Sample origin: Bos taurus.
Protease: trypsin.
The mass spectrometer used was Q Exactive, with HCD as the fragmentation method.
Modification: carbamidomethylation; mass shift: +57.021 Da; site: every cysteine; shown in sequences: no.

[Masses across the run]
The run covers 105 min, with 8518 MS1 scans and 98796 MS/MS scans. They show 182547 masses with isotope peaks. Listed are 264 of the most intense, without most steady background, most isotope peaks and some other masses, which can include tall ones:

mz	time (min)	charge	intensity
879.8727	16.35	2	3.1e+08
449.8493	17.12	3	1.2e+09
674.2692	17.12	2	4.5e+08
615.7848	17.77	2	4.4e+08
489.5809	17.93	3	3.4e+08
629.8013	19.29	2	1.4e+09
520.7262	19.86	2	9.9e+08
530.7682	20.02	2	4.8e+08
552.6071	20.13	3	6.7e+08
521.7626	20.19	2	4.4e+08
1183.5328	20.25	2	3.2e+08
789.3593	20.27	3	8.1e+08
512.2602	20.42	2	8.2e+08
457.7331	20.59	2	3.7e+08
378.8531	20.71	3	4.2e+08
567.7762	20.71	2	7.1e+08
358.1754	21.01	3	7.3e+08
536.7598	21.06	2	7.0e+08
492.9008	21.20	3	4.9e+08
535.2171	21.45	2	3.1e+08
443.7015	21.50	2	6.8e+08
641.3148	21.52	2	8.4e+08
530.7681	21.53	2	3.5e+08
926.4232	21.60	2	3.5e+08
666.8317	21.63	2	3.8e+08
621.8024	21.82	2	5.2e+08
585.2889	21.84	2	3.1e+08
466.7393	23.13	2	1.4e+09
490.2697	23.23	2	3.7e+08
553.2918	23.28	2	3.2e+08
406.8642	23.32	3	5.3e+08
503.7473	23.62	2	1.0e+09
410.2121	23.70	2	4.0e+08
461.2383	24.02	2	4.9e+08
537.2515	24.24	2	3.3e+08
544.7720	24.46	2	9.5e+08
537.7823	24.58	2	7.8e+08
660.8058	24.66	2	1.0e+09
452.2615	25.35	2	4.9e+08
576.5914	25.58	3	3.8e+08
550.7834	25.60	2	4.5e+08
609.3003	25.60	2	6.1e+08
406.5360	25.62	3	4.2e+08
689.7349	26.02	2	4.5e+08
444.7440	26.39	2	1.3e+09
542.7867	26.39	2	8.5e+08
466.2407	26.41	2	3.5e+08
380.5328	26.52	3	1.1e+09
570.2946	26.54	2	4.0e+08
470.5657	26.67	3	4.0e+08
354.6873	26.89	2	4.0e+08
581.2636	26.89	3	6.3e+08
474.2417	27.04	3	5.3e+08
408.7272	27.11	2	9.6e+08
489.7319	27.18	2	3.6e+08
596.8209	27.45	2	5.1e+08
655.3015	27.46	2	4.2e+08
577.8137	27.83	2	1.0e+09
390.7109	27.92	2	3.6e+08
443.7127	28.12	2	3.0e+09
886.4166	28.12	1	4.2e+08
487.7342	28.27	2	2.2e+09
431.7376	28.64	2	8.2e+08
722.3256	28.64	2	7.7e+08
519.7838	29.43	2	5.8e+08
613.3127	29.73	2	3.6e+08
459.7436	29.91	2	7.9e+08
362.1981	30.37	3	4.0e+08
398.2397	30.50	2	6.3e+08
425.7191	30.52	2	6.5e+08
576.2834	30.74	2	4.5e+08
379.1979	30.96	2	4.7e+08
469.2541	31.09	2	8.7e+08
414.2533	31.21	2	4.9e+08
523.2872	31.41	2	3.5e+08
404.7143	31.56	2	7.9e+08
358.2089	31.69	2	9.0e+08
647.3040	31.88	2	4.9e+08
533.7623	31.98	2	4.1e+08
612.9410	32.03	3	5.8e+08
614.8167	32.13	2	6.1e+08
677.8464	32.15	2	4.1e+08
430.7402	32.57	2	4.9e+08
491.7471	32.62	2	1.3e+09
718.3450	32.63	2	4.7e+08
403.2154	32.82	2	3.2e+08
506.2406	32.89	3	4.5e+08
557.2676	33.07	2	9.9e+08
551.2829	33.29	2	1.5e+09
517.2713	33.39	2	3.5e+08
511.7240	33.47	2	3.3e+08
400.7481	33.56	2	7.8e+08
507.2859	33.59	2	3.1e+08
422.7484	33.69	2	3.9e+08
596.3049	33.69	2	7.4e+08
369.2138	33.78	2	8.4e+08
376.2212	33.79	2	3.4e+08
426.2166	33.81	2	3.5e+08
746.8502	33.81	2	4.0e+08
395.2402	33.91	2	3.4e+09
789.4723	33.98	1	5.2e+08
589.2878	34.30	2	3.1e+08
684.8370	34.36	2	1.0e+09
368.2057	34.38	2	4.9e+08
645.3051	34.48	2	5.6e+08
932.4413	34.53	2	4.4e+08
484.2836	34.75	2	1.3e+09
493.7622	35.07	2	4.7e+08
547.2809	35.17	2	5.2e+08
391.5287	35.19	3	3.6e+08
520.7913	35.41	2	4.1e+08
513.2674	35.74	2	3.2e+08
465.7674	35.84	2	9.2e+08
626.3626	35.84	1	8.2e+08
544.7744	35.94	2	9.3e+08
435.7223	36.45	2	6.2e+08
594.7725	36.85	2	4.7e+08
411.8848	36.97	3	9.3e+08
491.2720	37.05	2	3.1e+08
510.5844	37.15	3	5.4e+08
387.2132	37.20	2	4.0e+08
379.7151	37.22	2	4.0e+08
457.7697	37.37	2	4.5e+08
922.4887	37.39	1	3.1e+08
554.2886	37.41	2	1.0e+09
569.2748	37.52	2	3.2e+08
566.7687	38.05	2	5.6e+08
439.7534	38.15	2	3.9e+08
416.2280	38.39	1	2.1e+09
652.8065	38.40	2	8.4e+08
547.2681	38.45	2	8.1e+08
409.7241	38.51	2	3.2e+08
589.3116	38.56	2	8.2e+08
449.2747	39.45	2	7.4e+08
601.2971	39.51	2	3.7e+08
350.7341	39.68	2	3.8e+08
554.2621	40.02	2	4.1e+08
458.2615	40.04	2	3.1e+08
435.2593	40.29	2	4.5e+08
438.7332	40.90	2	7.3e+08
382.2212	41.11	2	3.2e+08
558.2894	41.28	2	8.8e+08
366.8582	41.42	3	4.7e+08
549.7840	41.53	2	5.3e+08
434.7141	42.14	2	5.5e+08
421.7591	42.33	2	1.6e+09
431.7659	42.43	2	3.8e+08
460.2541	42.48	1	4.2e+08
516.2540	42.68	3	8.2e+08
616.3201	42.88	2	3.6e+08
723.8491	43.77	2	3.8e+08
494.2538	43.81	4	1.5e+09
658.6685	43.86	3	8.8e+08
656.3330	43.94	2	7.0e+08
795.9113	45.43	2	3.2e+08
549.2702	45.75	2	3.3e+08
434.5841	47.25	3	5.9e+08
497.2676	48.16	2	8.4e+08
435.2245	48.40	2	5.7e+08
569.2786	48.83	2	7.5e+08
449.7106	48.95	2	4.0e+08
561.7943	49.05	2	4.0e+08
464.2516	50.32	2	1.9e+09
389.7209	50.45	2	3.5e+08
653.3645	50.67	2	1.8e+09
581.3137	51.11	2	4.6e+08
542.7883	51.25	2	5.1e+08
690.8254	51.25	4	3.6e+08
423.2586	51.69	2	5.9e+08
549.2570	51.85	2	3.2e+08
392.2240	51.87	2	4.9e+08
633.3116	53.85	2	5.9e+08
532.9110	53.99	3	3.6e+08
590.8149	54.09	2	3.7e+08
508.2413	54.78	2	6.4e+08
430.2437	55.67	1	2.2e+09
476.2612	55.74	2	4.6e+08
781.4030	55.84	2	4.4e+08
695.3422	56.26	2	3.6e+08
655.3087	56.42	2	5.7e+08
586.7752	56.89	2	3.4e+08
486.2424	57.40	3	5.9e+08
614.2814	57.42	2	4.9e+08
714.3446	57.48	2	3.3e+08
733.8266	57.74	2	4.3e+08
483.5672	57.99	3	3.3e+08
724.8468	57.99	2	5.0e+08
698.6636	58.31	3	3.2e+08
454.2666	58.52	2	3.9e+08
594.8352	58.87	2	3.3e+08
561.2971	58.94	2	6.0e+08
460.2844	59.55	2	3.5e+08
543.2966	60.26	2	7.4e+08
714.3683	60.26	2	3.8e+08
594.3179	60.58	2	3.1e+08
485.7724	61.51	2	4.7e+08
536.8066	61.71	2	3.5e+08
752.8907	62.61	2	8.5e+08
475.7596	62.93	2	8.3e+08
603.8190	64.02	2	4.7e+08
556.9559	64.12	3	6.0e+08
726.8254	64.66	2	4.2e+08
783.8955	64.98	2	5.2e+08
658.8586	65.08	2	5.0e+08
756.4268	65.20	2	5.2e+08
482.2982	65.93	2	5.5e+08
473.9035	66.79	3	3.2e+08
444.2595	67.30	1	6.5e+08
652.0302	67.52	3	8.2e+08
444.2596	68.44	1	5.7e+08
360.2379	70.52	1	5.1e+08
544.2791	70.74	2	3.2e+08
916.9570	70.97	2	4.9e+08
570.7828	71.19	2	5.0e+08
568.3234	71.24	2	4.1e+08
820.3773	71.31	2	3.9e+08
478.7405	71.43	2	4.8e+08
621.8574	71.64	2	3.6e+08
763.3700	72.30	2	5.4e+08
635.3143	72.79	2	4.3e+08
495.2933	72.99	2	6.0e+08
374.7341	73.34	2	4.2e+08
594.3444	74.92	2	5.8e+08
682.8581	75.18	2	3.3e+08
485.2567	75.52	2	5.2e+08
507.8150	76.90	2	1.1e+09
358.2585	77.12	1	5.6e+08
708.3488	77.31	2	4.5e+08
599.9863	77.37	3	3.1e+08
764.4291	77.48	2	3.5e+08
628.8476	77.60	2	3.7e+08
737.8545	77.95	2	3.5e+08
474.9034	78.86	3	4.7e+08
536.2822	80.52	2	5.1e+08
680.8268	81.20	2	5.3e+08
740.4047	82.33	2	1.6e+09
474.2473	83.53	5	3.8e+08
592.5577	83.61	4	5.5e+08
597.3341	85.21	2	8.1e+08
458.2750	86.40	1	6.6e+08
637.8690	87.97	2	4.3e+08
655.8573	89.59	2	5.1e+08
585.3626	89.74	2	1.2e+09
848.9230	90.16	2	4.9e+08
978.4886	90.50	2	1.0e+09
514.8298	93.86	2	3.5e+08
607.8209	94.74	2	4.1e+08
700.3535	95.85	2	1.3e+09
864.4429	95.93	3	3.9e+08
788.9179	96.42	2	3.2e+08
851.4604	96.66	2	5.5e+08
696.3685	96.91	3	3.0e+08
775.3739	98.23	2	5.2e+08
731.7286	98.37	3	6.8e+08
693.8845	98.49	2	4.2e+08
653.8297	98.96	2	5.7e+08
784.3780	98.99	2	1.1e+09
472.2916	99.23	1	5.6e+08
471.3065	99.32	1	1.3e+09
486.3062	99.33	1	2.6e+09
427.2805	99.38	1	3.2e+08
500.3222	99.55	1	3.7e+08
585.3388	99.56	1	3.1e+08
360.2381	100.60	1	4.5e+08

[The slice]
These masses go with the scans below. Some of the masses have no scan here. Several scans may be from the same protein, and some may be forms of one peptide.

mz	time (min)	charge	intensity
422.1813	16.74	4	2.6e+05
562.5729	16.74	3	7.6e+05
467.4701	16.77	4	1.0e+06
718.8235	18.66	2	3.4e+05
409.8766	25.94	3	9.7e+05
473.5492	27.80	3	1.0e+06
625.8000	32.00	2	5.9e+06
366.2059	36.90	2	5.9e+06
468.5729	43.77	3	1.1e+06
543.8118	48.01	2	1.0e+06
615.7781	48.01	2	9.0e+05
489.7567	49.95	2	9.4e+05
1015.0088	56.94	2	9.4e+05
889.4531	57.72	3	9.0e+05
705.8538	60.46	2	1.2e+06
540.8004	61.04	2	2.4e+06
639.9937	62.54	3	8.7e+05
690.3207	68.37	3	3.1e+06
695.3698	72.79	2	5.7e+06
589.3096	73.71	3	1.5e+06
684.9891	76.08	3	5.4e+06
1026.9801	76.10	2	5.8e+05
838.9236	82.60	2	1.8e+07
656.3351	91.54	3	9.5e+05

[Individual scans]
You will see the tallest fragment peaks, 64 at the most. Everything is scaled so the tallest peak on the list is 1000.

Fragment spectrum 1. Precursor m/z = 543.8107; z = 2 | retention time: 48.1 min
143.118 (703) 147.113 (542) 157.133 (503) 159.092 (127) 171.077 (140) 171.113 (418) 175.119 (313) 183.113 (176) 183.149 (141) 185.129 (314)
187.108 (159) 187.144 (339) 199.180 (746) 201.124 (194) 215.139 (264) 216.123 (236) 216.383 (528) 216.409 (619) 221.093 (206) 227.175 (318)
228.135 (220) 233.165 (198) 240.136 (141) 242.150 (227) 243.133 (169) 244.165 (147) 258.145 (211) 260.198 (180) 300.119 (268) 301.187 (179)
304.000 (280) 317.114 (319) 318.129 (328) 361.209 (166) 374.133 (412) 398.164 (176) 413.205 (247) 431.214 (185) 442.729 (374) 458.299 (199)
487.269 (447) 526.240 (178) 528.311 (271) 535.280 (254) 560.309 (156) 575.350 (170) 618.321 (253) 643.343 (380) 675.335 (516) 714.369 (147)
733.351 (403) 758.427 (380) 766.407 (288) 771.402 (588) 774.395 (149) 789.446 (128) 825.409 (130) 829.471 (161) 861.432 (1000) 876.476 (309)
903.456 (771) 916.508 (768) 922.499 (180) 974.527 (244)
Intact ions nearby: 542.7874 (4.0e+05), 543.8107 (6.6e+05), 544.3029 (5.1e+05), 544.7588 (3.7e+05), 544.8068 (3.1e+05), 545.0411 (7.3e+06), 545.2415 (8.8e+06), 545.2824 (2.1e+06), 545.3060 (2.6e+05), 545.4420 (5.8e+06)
What each peak is: y1+ +K 147.113, y3+ +DV 361.209, y8+ 829.471, y9+ +S 916.508, b2+ +AV 171.113, b3+ +S 258.145, b3-H2O+ 240.136, b10-H2O+ 922.499, a2+ 143.118
Potential peptides: {"AVSAGQLVDVK": 0.99}
From: Protein RRP5 homolog (PDCD11, G5E5C4)
Likely co-fragmented peptide: LPSDVVTTVR (2+, m/z 543.81): y1+ 175.119, b4+ 413.205, y5+ 575.350, y7+ 789.446, y8+ 876.476

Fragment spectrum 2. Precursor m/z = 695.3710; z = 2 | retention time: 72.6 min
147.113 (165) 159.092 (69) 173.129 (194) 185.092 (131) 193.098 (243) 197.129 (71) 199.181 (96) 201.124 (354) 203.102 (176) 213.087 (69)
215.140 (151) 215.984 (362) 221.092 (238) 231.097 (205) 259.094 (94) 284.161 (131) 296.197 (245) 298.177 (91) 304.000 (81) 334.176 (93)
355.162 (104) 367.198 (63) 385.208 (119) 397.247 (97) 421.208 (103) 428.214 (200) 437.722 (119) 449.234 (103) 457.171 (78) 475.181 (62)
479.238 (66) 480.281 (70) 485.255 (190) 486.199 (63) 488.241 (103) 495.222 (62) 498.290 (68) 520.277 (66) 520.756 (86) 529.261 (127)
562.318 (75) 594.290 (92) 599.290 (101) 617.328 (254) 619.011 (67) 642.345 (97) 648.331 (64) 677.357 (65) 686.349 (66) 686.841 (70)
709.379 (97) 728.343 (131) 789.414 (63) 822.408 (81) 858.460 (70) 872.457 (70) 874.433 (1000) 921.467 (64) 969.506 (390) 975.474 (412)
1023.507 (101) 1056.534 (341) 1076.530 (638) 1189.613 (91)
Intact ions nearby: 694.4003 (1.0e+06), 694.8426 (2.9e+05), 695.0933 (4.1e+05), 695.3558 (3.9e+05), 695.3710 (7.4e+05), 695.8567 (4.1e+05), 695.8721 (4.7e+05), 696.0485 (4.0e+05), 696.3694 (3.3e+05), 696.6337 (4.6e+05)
What each peak is: y1+ +K 147.113, y4+ +MIE 520.277, y5+ +Q 648.331, y7+ +PE 874.433, y7++ 437.722, y8+ +T 975.474, y8++ 488.241, y9+ +T 1076.530, y10+ +I 1189.613, b2+ +LS 201.124, y8-H2O++ 479.238, b3-H2O+ 296.197, b4-H2O+ 397.247, b5-H2O+ 498.290, a2+ 173.129, int PEQ 355.162, int PEQM 486.199, int PEQMI 599.290
Potential peptides: {"LSITTPEQMIEK": 0.99}
From: Coxsackievirus and adenovirus receptor homolog (CXADR, Q8WMV3)

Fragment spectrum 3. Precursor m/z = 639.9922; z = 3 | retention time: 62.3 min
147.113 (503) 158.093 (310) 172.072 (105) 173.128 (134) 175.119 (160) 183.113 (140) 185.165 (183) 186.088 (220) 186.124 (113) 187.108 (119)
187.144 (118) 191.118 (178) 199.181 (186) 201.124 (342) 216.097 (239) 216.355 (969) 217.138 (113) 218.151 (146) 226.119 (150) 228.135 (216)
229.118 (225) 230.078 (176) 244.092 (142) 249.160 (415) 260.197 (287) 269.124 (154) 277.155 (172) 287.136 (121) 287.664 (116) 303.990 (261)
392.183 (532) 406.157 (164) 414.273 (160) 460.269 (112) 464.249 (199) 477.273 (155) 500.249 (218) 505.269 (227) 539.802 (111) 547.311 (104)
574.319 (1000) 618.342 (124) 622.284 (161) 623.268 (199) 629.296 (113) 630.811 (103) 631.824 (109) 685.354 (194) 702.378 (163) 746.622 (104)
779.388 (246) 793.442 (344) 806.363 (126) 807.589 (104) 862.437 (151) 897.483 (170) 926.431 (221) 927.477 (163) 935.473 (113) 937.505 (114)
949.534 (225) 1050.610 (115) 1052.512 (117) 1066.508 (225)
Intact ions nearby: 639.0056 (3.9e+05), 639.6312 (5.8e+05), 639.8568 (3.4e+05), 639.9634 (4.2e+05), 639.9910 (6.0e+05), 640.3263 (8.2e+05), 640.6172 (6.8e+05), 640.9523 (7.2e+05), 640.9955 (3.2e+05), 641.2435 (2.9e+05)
What each peak is: y1+ +K 147.113, y2+ +A 218.151, y5+ +SAT 477.273, y6+ +P 574.319, y6++ 287.664, y7+ +Q 702.378, y9++ +PQ 464.249, b2+ +IY 277.155, b3+ +D 392.183, b4+ +I 505.269, b5+ +L 618.342, y2-NH3+ 201.124, y4-NH3++ 187.108, y7-NH3+ 685.354, a2+ 249.160, int NGP 269.124
Potential peptides: {"IYDILSDNGPQQPSATAK": 0.99}
From: Erbin (ERBIN, E1BKT3)

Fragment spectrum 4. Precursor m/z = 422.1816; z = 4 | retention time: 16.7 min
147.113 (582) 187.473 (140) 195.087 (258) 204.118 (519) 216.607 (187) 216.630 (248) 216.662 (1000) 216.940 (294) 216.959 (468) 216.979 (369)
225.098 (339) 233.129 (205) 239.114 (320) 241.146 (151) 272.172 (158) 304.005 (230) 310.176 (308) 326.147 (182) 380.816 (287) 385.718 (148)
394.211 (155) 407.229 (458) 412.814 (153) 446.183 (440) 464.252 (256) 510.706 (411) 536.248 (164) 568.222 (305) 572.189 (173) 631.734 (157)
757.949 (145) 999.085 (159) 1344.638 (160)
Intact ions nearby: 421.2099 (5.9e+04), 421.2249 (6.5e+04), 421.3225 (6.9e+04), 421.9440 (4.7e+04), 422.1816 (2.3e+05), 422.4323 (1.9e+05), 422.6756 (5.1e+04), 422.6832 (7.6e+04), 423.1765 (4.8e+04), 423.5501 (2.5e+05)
What each peak is: y1+ +K 147.113, y2+ +Y 310.176, y3+ +P 407.229, y3++ 204.118, y4+ +G 464.252, b2+ +TH 239.114, b3+ +S 326.147, b8++ 446.183, b9++ +E 510.706, b10++ +D 568.222
Potential peptides: {"THSTHPDDEDSGPYK": 0.99}
From: DNA-directed RNA polymerase II subunit RPB1 (POLR2A, G3MZY8)

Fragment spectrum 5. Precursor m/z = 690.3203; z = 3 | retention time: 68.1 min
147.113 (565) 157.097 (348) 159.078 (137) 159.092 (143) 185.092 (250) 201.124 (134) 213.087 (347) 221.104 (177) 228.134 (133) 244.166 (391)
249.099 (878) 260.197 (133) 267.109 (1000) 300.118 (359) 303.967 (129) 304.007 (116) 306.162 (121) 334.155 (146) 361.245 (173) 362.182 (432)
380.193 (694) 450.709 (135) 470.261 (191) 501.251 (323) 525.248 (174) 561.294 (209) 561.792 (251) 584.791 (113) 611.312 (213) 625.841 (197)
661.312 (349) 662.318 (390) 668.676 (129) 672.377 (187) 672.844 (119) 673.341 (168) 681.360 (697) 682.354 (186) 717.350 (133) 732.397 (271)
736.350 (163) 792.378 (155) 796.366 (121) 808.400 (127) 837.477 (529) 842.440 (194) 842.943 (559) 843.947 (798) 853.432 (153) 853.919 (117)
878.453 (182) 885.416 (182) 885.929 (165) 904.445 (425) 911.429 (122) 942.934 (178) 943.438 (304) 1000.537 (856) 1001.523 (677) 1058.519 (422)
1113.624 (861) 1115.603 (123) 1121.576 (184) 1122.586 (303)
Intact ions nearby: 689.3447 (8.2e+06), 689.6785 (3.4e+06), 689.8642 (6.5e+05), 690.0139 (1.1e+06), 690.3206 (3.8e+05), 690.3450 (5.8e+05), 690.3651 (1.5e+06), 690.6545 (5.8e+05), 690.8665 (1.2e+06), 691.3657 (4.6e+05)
What each peak is: y1+ +K 147.113, y2+ +I 260.197, y8+ 904.445, y9++ +P 501.251, y10+ +G 1058.519, y12++ +HQ 662.318, y14++ +LM[+15.9949] 792.378, y15++ +W 885.416, y16++ +D 942.934, y17+++ +P 661.312, b2+ +SP 185.092, b3+ +D 300.118, y11-H2O++ 584.791, a2+ 157.097, int QGPP 380.193, imm(W) 159.092, y16++ isotope 943.438
Potential peptides: {"SPDWLM[+15.9949]HQGPPDTAEMIK": 0.99}
From: Alpha-ketoglutarate dehydrogenase component 4 (KGD4, P82908)

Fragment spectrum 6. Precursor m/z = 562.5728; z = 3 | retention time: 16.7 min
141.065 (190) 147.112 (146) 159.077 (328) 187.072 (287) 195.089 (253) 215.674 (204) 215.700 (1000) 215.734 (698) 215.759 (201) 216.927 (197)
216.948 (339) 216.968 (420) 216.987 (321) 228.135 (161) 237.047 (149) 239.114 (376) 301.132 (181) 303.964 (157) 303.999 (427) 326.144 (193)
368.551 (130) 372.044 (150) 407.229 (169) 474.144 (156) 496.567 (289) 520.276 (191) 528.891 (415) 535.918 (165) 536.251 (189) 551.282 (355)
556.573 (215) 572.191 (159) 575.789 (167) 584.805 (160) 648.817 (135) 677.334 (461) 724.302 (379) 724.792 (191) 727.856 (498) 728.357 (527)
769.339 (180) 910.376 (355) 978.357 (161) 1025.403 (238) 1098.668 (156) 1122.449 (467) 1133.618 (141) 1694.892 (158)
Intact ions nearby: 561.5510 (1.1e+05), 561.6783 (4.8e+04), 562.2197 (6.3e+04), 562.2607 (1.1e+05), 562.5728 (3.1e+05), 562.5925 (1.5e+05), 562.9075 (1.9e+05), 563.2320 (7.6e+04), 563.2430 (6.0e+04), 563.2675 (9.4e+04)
The same neutral mass as scan 4, in a different charge state and at about the same time. Recurring here: scan 4's b2+, b3+, y1+ and y3+.
What each peak is: y1+ +K 147.112, y3+ +PY 407.229, y5+ +SG 551.282, y8+ +DED 910.376, y9+ +D 1025.403, y10+ +P 1122.449, y13++ +STH 724.302, y14+++ +H 528.891, b2+ +TH 239.114, b3+ +S 326.144, precursor-H2O+++ 556.573
Potential peptides: {"THSTHPDDEDSGPYK": 0.99}
From: DNA-directed RNA polymerase II subunit RPB1 (POLR2A, G3MZY8)

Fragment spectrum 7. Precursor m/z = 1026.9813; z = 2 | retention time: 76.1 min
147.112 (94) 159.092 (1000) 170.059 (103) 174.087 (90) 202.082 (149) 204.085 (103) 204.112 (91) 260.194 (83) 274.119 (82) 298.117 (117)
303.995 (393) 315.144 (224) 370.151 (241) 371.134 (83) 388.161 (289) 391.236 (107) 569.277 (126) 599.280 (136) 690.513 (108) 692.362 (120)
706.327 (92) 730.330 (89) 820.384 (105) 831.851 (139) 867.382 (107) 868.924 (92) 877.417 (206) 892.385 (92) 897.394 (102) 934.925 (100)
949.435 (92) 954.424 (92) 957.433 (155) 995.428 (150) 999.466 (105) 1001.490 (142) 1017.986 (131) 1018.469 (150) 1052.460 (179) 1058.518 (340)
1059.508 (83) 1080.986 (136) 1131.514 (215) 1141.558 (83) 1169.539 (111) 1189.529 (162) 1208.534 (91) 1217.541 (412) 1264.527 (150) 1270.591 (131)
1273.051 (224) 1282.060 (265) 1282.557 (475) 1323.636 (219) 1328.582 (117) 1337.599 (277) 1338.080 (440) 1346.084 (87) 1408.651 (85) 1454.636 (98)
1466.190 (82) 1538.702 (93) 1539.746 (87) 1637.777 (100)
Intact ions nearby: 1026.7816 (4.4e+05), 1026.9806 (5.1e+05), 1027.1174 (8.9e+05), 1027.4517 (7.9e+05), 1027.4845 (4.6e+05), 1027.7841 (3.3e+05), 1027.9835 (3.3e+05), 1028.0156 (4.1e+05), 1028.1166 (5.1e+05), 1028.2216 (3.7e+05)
Relative to scan 5, this peptide measures about 15.99 Da lighter. Recurring here: scan 5's y1+, y2+ and y10+. Shifted by that mass, divided by the ion's charge: that scan's y15++ to 877.417, y16++ to 934.925.
What each peak is: y1+ +K 147.112, y2+ +I 260.194, y3+ +M 391.236, y6+ +TAE 692.362, y9+ +PPD 1001.490, y10+ +G 1058.518, y12+ +HQ 1323.636, y15++ +WLM 877.417, y16++ +D 934.925, b5+ 599.280, b6+ +M 730.330, b7+ +H 867.382, b8+ +Q 995.428, b9+ +G 1052.460, b15++ 831.851, b16++ +M 897.394, y11-NH3+ 1169.539, y15-NH3++ 868.924, b10-H2O+ 1131.514, precursor-H2O++ 1017.986, precursor-NH3++ 1018.469, imm(W) 159.092
Potential peptides: {"SPDWLMHQGPPDTAEMIK": 0.99}
From: Alpha-ketoglutarate dehydrogenase component 4 (KGD4, P82908)

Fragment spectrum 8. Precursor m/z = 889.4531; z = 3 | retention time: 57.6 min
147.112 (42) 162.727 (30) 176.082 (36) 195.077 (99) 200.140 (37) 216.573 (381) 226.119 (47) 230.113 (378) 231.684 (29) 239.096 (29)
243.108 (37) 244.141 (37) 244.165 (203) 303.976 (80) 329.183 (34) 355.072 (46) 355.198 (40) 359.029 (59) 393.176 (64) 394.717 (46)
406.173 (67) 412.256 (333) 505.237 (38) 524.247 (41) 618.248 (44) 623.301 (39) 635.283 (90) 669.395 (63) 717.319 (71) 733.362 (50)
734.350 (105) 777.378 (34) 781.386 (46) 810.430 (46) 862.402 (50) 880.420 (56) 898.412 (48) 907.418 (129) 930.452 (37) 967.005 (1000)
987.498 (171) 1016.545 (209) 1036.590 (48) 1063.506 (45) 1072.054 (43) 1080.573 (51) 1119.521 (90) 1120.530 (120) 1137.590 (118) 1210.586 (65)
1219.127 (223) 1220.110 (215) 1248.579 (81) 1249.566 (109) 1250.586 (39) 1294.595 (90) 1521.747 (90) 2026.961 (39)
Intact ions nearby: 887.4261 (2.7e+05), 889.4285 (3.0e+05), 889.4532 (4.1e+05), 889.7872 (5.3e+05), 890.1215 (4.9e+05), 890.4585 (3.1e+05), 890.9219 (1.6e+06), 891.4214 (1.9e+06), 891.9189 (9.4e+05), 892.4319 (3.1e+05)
What each peak is: y1+ +K 147.112, y4+ +PPA 412.256, y15++ 810.430, y18++ +PSE 967.005, y19++ +V 1016.545, y20++ +Q 1080.573, y21++ +N 1137.590, y22++ +Y 1219.127, b2+ +TQ 230.113, b3+ +Y 393.176, b5+ +NQ 635.283, b6+ +V 734.350, y2-H2O+ 200.140, y20-NH3++ 1072.054, b5-NH3+ 618.248, b6-NH3+ 717.319, b20-NH3++ 1119.521, int PQ 226.119, int NQ 243.108, int QYN 406.173
Potential peptides: {"TQYNQVPSEDLERAPQSPTLPPAK": 0.90}
From: Coxsackievirus and adenovirus receptor homolog (CXADR, Q8WMV3)

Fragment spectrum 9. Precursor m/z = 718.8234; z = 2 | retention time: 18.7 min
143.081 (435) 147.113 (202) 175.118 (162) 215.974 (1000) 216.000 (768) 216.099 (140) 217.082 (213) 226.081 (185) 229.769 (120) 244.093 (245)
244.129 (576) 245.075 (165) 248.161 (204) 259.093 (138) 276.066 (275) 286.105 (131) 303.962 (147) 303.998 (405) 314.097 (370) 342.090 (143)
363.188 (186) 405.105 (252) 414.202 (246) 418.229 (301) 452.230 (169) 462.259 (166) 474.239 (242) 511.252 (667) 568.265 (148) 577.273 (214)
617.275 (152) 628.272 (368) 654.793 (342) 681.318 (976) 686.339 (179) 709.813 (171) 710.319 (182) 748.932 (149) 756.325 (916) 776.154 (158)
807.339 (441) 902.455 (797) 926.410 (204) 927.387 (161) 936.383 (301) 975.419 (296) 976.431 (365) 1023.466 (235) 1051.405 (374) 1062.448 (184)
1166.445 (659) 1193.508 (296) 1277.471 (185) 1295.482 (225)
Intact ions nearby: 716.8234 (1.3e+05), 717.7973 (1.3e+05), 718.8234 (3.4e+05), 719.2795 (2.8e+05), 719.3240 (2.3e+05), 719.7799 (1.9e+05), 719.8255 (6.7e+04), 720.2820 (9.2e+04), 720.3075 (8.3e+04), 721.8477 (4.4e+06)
What each peak is: none made
Potential peptides: no confident match
Part of the spectrum fits: AAEDDEDDDVDTK (2+, m/z 719.28): b2+ 143.081, y1+ 147.113, y2+ 248.161, y3+ 363.188, y4+ 462.259, y7+ 807.339, y8+ 936.383, y9+ 1051.405, y11+ 1295.482

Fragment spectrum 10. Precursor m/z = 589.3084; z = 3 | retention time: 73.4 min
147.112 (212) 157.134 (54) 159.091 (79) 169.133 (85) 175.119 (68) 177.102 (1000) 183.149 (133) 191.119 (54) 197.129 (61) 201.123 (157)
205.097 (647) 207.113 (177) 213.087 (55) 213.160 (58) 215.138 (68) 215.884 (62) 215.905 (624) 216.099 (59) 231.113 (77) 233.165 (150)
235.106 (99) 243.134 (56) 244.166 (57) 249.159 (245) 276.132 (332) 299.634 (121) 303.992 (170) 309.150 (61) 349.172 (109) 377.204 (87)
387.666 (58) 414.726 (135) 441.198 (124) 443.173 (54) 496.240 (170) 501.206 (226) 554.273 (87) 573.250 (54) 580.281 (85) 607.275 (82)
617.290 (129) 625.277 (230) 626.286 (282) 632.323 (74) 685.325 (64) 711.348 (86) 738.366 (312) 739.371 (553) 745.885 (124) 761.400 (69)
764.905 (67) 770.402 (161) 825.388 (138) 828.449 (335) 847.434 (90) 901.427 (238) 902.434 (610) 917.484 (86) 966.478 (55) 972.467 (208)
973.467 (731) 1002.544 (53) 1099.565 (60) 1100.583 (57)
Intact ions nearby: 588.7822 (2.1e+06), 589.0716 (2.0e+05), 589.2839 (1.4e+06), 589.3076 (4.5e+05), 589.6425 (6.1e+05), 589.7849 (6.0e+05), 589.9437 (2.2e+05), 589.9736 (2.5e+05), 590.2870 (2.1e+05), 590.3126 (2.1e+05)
What each peak is: y1+ +K 147.112, y5+ 632.323, y7+ +PV 828.449, y7++ 414.726, b4+ 501.206, b5++ +P 299.634, b6+ +L 711.348, b7+ +N 825.388, y13-H2O++ 770.402
Potential peptides: {"HAEYPLNLPVEDIQK": 0.90}
From: MORC family CW-type zinc finger 3 (MORC3, A0ABI0NXW8)
Likely co-fragmented peptide: GFAYIEFSDK (2+, m/z 588.78): b2+ 205.097, b3+ 276.132, y3+ 349.172, y4+ 496.240, y5+ 625.277, y6+ 738.366, y7+ 901.427, y8+ 972.467

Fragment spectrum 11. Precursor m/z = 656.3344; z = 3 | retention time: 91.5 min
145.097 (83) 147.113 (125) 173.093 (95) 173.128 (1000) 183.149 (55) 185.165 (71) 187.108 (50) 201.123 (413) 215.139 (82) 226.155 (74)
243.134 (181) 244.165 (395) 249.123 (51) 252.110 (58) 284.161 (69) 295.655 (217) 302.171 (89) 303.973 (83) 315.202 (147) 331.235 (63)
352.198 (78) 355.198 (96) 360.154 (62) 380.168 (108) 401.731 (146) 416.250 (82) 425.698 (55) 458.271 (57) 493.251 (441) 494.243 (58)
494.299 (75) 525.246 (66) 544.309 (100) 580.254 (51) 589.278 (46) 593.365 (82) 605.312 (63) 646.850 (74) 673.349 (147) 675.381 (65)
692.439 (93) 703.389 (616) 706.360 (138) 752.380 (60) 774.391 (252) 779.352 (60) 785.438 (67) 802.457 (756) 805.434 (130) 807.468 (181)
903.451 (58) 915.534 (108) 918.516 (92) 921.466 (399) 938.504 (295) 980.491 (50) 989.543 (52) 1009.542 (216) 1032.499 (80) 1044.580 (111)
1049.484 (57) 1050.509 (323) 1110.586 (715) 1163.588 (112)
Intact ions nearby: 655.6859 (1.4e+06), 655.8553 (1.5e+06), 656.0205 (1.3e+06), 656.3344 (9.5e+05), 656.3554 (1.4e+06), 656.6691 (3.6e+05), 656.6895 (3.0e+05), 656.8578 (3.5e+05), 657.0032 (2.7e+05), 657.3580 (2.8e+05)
What each peak is: y1+ +K 147.113, y5+ 605.312, y6+ +T 706.360, y7+ +V 805.434, y8+ +L 918.516, y9+ +A 989.543, b7+ 779.352, b8++ +A 425.698, b10+ +QA 1049.484, b10++ 525.246
Potential peptides: {"CHAPLAQ[+0.9840]AQALVTSELEK": 0.50}
From: Protein FAM136A (FAM136A, Q2HJI3), if the peptide is right

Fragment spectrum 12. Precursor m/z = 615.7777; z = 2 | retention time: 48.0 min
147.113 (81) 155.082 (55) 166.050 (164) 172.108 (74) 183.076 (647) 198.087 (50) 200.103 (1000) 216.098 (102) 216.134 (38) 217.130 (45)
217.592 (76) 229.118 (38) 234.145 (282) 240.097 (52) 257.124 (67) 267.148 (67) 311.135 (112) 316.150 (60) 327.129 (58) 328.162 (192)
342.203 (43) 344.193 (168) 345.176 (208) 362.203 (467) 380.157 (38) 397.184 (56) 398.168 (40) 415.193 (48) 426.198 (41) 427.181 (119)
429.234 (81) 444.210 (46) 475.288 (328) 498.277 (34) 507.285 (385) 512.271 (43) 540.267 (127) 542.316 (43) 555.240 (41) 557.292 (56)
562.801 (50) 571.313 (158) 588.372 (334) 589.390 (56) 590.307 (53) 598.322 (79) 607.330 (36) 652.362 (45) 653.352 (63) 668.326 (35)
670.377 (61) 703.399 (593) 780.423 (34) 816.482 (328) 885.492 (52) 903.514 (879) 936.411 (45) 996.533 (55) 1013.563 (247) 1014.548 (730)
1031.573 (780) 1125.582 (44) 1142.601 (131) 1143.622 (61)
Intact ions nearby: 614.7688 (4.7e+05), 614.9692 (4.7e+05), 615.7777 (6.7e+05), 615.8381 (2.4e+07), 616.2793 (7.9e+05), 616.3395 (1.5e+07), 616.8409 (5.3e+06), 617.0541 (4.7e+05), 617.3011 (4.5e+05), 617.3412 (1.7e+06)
What each peak is: y1+ +K 147.113, y2+ +S 234.145, y6+ 590.307, y9+ +DAC 936.411, y2-H2O+ 216.134, a2+ 267.148
Potential peptides: {"FFDACADAVSK": 0.90}
From: Ceramide transfer protein (CERT1, Q9GKI7)
Likely co-fragmented peptide: AQQSLDLIQSK (2+, m/z 615.84): b2+ 200.103, b3+ 328.162, y3+ 362.203, b4+ 415.193, y4+ 475.288, y5+ 588.372, y6+ 703.399, y7+ 816.482, y8+ 903.514, y9+ 1031.573

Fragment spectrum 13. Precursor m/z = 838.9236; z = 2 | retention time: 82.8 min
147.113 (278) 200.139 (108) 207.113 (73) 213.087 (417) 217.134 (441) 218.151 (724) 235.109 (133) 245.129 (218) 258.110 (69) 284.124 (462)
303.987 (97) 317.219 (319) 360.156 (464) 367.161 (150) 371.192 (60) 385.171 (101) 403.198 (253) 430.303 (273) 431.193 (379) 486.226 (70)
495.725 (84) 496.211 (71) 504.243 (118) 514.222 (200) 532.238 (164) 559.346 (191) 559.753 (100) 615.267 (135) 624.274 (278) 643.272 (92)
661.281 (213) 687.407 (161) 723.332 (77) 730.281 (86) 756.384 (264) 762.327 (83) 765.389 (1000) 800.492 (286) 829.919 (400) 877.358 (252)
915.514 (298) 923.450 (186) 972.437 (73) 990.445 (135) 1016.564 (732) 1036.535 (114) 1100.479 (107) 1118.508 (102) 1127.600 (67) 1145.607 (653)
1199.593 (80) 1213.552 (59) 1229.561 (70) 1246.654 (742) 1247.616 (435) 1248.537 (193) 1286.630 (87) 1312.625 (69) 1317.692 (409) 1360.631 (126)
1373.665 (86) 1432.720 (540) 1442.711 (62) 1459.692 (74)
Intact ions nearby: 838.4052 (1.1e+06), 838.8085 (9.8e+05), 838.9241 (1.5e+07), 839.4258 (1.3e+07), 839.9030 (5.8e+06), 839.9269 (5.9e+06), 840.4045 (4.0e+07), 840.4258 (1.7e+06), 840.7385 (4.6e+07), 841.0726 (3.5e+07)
What each peak is: y1+ +K 147.113, y2+ +A 218.151, y3+ +V 317.219, y4+ +L 430.303, y5+ +E 559.346, y6+ +Q 687.407, y7+ +L 800.492, y8+ +D 915.514, y9+ +T 1016.564, y10+ +E 1145.607, y11+ +T 1246.654, y12+ +A 1317.692, y13+ +D 1432.720, y14++ +P 765.389, b2+ +FP 245.129, b3+ +D 360.156, b4+ +A 431.193, b5+ +T 532.238, b6+ +E 661.281, b7+ +T 762.327, b8+ +D 877.358, b9+ +L 990.445, b10+ +Q 1118.508, b12+ +EL 1360.631, b13+ +V 1459.692, y2-H2O+ 200.139, y10-H2O+ 1127.600, y14-H2O++ 756.384, b6-H2O+ 643.272, b9-H2O+ 972.437, a2+ 217.134, a4+ 403.198, a5+ 504.243, precursor-H2O++ 829.919, int PD 213.087, int QE 258.110, int PDA 284.124, int LQE 371.192, int PDAT 385.171, int PDATET 615.267
Potential peptides: {"FPDATETDLQELVAK": 0.99}
From: Vitamin D-binding protein (GC, Q3MHN5)
Likely co-fragmented peptide: YAASSYLSLTSSDWK (2+, m/z 839.90): b2+ 235.109, y6+ 723.332, y8+ 923.450, y9+ 1036.535, y10+ 1199.593, y11+ 1286.630, y12+ 1373.665

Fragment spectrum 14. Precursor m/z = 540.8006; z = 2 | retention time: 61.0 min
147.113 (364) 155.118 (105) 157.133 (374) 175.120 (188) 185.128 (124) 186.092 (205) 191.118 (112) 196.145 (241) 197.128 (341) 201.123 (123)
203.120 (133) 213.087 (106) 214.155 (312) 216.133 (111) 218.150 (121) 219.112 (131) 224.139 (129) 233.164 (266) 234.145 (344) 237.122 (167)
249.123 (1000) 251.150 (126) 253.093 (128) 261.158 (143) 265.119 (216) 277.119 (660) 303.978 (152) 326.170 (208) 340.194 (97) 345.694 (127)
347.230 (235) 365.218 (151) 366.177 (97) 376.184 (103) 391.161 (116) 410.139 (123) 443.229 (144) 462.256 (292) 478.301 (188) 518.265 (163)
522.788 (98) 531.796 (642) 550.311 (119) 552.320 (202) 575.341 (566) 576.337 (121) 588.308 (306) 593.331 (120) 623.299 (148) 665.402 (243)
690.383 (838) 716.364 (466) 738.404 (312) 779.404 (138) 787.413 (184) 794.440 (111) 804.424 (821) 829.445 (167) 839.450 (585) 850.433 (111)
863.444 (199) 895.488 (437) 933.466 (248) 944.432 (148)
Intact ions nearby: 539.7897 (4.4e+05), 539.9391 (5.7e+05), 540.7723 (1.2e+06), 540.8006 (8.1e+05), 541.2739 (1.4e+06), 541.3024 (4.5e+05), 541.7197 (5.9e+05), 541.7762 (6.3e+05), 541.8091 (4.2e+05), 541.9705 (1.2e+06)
What each peak is: y1+ +K 147.113, y2+ +S 234.145, y3+ +I 347.230, y4+ +D 462.256, y5+ +L 575.341, y6+ +Y 738.404, y7+ +T 839.450, y2-H2O+ 216.133, b2-H2O+ 224.139, b3-NH3+ 326.170, b6-H2O+ 716.364, b7-H2O+ 829.445, a2+ 214.155, precursor-H2O++ 531.796
Potential peptides: {"QLTYLDISK": 0.99}
From: Erbin (ERBIN, E1BKT3)

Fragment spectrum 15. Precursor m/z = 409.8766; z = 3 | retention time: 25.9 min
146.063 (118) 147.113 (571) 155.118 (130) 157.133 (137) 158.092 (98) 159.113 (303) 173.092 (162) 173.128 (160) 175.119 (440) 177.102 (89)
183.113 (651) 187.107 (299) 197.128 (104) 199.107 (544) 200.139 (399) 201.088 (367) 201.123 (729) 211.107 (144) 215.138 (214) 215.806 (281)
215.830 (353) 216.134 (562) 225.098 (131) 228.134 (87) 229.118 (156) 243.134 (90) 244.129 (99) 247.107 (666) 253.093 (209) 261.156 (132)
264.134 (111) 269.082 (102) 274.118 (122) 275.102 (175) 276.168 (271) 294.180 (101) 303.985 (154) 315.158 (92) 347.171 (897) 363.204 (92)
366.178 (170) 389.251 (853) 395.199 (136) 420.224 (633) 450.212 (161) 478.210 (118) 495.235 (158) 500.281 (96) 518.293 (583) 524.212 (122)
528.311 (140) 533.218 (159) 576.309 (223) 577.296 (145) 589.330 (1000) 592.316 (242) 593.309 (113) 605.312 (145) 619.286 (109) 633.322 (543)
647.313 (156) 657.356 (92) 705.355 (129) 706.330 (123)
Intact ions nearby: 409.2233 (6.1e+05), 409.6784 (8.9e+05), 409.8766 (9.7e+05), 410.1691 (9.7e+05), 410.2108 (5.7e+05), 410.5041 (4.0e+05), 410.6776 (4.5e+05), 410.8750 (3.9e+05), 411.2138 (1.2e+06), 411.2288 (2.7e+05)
What each peak is: y1+ +K 147.113, y2+ +N 261.156, b2+ +LD 229.118, b3+ +H 366.178, b5+ +IN 593.309, y2-NH3+ 244.129, b2-H2O+ 211.107, a2+ 201.123
Potential peptides: {"LDHINM[+15.9949]NLNK": 0.90}
From: Erbin (ERBIN, E1BKT3)

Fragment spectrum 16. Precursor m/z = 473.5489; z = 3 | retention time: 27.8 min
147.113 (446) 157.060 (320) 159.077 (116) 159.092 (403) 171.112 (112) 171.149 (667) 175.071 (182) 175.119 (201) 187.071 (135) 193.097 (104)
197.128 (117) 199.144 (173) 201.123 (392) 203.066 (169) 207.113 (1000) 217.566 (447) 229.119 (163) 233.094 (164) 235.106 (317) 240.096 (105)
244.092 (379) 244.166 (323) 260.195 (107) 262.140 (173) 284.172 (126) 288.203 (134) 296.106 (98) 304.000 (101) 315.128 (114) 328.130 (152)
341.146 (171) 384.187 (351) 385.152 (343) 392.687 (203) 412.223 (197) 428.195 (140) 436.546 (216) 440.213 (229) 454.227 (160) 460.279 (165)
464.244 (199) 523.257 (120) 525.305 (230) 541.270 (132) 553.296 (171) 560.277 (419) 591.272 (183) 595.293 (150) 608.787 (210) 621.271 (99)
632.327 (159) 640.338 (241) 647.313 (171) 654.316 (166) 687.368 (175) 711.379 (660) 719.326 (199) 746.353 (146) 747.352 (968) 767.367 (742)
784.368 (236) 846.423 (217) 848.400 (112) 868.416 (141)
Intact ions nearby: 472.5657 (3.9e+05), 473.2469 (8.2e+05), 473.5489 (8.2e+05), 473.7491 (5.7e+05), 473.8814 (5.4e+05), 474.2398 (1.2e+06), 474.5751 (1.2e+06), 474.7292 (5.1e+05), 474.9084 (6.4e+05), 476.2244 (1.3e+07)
What each peak is: y1+ +K 147.113, y6+ 647.313, y7+ +H 784.368, y7++ 392.687, y11++ 608.787, b2+ +SD 203.066, a2+ 175.071
Potential peptides: {"SDGDFLHNTNGNK": 0.90}
From: Ceramide transfer protein (CERT1, Q9GKI7)
Likely co-fragmented peptide: LPENVTPEEQHK (3+, m/z 474.24): y2+ 284.172, b4+ 454.227, y4+ 541.270, b5+ 553.296, y6+ 767.367, y7+ 868.416

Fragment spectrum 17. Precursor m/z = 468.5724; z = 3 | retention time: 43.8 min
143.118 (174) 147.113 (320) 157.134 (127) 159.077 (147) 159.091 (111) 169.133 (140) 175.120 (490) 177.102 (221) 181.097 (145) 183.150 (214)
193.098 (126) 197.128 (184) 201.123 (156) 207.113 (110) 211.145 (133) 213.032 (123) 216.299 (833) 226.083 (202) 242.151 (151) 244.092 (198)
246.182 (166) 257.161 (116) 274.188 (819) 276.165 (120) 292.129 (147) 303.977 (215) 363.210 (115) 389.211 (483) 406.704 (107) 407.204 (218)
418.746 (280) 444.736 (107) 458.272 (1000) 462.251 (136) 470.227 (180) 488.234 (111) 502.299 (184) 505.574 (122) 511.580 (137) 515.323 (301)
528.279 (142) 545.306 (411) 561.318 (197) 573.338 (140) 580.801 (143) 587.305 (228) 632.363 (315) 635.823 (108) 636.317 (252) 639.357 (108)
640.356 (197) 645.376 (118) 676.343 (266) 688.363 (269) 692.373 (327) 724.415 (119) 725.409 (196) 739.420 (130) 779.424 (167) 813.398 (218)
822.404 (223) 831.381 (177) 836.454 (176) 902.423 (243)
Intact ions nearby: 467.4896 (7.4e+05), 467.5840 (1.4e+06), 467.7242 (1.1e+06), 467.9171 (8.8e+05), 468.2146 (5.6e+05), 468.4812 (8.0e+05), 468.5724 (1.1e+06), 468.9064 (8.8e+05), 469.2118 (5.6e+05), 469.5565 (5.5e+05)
What each peak is: y1+ +R 175.120, y2+ +V 274.188, y3+ +D 389.211, y4+ +I 502.299, y5+ +A 573.338, y6+ +D 688.363, b4+ 488.234, b5+ +V 587.305, b7+ +ED 831.381, y2-NH3+ 257.161, b4-H2O+ 470.227
Potential peptides: {"KEETVEDAIDVR": 0.99}
From: MORC family CW-type zinc finger 3 (MORC3, A0ABI0NXW8)

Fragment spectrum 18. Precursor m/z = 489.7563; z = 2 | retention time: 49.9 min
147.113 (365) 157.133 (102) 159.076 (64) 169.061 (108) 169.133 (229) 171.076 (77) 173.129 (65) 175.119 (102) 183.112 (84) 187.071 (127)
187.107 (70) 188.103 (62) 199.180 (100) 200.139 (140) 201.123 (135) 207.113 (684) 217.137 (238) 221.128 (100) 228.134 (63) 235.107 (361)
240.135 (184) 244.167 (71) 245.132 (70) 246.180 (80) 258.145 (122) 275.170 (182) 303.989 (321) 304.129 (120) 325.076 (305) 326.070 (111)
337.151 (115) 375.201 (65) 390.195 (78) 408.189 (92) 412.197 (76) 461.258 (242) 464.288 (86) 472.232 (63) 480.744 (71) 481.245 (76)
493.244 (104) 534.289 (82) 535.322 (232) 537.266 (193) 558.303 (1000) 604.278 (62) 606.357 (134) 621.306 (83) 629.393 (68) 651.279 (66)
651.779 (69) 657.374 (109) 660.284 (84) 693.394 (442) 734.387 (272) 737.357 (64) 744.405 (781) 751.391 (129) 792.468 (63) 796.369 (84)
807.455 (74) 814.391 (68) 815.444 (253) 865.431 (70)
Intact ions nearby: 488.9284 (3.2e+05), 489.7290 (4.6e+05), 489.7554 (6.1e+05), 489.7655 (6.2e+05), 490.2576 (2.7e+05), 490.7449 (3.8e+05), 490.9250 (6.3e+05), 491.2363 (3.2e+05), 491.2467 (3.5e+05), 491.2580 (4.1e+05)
What each peak is: y1+ +K 147.113, y3+ +GA 275.170, y4+ +W 461.258, y5+ +P 558.303, y6+ +V 657.374, y7+ +S 744.405, y8+ +A 815.444, b2+ +YA 235.107, y2-H2O+ 200.139, y2-NH3+ 201.123, y3-NH3+ 258.145, b3-H2O+ 304.129, b8-H2O+ 814.391, a2+ 207.113, precursor-H2O++ 480.744, precursor-NH3++ 481.245, int AS 159.076, int SV 187.107, int PWGA 412.197
Potential peptides: {"YASVPWGAK": 0.99}
From: Uncharacterized protein CXorf49 homolog (A5PKC7)

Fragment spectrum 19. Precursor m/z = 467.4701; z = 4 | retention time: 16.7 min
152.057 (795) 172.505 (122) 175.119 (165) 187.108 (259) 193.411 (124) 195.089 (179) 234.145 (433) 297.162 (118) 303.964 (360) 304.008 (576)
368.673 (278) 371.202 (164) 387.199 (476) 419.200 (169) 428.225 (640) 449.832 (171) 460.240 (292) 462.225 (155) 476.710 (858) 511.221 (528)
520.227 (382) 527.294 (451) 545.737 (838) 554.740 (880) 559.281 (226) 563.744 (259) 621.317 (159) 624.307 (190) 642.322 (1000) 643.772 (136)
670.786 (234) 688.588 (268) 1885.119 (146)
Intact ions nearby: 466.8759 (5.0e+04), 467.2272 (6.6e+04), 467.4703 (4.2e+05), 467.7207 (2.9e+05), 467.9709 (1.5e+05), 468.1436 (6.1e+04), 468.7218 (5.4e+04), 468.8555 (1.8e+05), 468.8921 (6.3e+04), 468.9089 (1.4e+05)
What each peak is: y2+ +SK 234.145, y3+ +H 371.202, y4+ +G 428.225, y5+ +V 527.294, y6+ +D 642.322, b3+ +RTE 387.199, b5+ +PH 621.317, b6++ +D 368.673, b7++ +T 419.200, b8++ +D 476.710, b9++ +S 520.227, b10++ +S 563.744, b12++ +VD 670.786, y6-H2O+ 624.307, b9-H2O++ 511.221, b10-H2O++ 554.740, int SV 187.108, int GH 195.089
Potential peptides: {"RTEPHDTDSSVDVGHSK": 0.99}
From: Erbin (ERBIN, E1BKT3)

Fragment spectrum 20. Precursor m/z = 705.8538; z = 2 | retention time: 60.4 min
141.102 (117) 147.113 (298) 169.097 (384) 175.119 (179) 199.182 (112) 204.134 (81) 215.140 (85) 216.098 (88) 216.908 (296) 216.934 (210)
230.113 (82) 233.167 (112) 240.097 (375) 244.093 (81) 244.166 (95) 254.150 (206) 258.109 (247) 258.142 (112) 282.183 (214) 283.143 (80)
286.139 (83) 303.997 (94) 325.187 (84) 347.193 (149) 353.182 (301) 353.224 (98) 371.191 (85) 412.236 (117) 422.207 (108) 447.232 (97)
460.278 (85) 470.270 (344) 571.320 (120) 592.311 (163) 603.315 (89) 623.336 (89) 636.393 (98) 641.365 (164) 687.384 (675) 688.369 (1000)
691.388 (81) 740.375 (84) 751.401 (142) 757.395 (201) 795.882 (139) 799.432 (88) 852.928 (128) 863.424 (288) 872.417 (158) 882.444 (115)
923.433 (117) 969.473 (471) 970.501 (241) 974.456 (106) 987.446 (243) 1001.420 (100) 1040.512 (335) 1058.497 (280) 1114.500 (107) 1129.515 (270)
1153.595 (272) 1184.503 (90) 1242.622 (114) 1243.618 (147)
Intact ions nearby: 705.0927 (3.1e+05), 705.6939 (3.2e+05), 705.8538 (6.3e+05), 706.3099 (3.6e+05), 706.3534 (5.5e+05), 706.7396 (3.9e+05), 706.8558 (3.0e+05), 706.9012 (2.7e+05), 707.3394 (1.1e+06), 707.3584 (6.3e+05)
What each peak is: y1+ +K 147.113, y3+ +AE 347.193, y4+ +L 460.278, y5+ +Y 623.336, y6+ +Q 751.401, y7+ +M 882.444, y8+ +S 969.473, y9+ +A 1040.512, y10+ +L 1153.595, b2+ +EQ 258.109, b3+ +L 371.191, y2-H2O+ 258.142, b2-H2O+ 240.097, b3-H2O+ 353.182, a2+ 230.113
Potential peptides: {"EQLASMQYLAEK": 0.99}
From: Uncharacterized protein CXorf49 homolog (A5PKC7)

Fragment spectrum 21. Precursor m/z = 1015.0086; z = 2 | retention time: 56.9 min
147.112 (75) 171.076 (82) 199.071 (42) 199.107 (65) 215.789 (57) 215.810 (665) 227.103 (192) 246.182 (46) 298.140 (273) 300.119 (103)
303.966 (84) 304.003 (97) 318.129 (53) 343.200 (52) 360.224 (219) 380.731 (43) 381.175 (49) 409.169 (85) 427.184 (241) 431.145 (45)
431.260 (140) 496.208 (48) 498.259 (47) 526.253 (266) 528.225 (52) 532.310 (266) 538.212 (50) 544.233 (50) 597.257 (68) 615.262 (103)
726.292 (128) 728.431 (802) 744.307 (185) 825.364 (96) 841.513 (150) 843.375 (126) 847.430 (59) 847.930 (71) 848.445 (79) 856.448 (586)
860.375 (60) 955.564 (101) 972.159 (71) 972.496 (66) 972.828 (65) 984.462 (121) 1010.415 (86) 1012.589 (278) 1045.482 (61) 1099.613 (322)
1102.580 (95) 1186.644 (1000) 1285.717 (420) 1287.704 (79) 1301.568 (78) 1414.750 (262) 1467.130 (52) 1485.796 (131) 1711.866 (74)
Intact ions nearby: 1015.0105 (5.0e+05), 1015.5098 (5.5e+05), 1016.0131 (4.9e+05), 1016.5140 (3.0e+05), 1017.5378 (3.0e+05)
What each peak is: y1+ +K 147.112, y2+ +V 246.182, y3+ +N 360.224, y4+ +A 431.260, y5+ +T 532.310, y7+ +PV 728.431, y8+ +L 841.513, y9+ +N 955.564, y10+ +G 1012.589, y11+ +S 1099.613, y12+ +S 1186.644, y13+ +V 1285.717, y14+ +E 1414.750, y15+ +A 1485.796, y17+ +PE 1711.866, y17++ 856.448, b3+ +TSE 318.129, b5+ +PE 544.233, b6+ +A 615.262, b7+ +E 744.307, b8+ +V 843.375, b13+ 1301.568, y3-NH3+ 343.200, y17-H2O++ 847.430, y17-NH3++ 847.930, b2-H2O+ 171.076, b3-H2O+ 300.119, b6-H2O+ 597.257, b7-H2O+ 726.292, b8-H2O+ 825.364, int EP-CO 199.107, int EP 227.103, int PEA 298.140, int EPEA 427.184, int PEAEV 526.253
Potential peptides: {"TSEPEAEVSSGNLPVTANVK": 0.99}
From: Erbin (ERBIN, E1BKT3)

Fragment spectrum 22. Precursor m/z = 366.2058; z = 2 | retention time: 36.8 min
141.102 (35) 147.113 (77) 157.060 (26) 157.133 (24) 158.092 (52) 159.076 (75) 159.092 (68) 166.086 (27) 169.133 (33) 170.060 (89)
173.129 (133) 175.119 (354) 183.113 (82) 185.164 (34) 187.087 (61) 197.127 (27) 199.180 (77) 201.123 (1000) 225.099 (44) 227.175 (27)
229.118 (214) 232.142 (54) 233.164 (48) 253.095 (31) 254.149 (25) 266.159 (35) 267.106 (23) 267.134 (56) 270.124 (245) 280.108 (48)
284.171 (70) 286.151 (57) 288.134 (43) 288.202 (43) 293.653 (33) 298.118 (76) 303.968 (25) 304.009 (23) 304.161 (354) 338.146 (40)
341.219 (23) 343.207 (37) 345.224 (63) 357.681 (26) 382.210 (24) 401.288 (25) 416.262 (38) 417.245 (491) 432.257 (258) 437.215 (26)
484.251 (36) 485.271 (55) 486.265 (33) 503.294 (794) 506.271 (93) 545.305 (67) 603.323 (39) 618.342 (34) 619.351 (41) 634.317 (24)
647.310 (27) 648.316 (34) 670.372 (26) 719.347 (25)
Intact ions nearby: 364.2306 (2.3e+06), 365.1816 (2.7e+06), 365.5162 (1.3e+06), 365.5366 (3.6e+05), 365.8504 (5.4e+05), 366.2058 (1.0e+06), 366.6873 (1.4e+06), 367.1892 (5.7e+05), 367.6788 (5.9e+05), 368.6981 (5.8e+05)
What each peak is: y1+ +R 175.119, y2+ +G 232.142, y3+ +L 345.224, y4+ +S 432.257, y5+ +A 503.294, b2+ +DL 229.118, y1-NH3+ 158.092, y5-NH3+ 486.265, a2+ 201.123, int AS 159.076
Potential peptides: {"DLASLGR": 0.75}
From: Vitamin D-binding protein (GC, Q3MHN5), if the peptide is right

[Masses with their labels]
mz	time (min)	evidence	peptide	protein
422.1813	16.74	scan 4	THSTHPDDEDSGPYK	POLR2A
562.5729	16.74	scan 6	THSTHPDDEDSGPYK	POLR2A
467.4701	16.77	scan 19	RTEPHDTDSSVDVGHSK	ERBIN
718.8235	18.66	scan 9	no label	-
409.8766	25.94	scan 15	LDHINM[+15.9949]NLNK	ERBIN
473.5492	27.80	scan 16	SDGDFLHNTNGNK	CERT1
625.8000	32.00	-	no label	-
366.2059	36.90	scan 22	DLASLGR (uncertain)	GC, if the peptide is right
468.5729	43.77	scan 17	KEETVEDAIDVR	MORC3
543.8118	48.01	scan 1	AVSAGQLVDVK	PDCD11
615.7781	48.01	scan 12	FFDACADAVSK	CERT1
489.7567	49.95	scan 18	YASVPWGAK	Uncharacterized protein CXorf49 homolog (A5PKC7)
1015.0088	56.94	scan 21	TSEPEAEVSSGNLPVTANVK	ERBIN
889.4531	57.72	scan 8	TQYNQVPSEDLERAPQSPTLPPAK	CXADR
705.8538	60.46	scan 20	EQLASMQYLAEK	Uncharacterized protein CXorf49 homolog (A5PKC7)
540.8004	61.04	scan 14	QLTYLDISK	ERBIN
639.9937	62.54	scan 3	IYDILSDNGPQQPSATAK	ERBIN
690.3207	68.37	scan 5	SPDWLM[+15.9949]HQGPPDTAEMIK	KGD4
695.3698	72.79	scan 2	LSITTPEQMIEK	CXADR
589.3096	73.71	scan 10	HAEYPLNLPVEDIQK	MORC3
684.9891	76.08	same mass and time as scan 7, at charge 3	SPDWLMHQGPPDTAEMIK	KGD4
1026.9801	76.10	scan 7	SPDWLMHQGPPDTAEMIK	KGD4
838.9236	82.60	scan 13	FPDATETDLQELVAK	GC
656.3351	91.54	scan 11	CHAPLAQ[+0.9840]AQALVTSELEK (uncertain)	FAM136A, if the peptide is right

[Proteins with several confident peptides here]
- Scans 2 and 8: 2 peptides of Coxsackievirus and adenovirus receptor homolog (CXADR, Q8WMV3). These scans cover residues 20-31 and 316-339 of its 365 residues.
- Scans 3, 14, 15, 19 and 21: 5 peptides of Erbin (ERBIN, E1BKT3). These scans cover residues 231-239, 561-580, 760-769, 835-851 and 883-900 of its 1460 residues.
- Scans 10 and 17: 2 peptides of MORC family CW-type zinc finger 3 (MORC3, A0ABI0NXW8). These scans cover residues 391-405 and 652-663 of its 940 residues.
- Scans 12 and 16: 2 peptides of Ceramide transfer protein (CERT1, Q9GKI7). These scans cover residues 181-191 and 212-224 of its 624 residues.
- Scans 18 and 20: 2 peptides of Uncharacterized protein CXorf49 homolog (A5PKC7). These scans cover residues 379-387 and 519-530 of its 534 residues.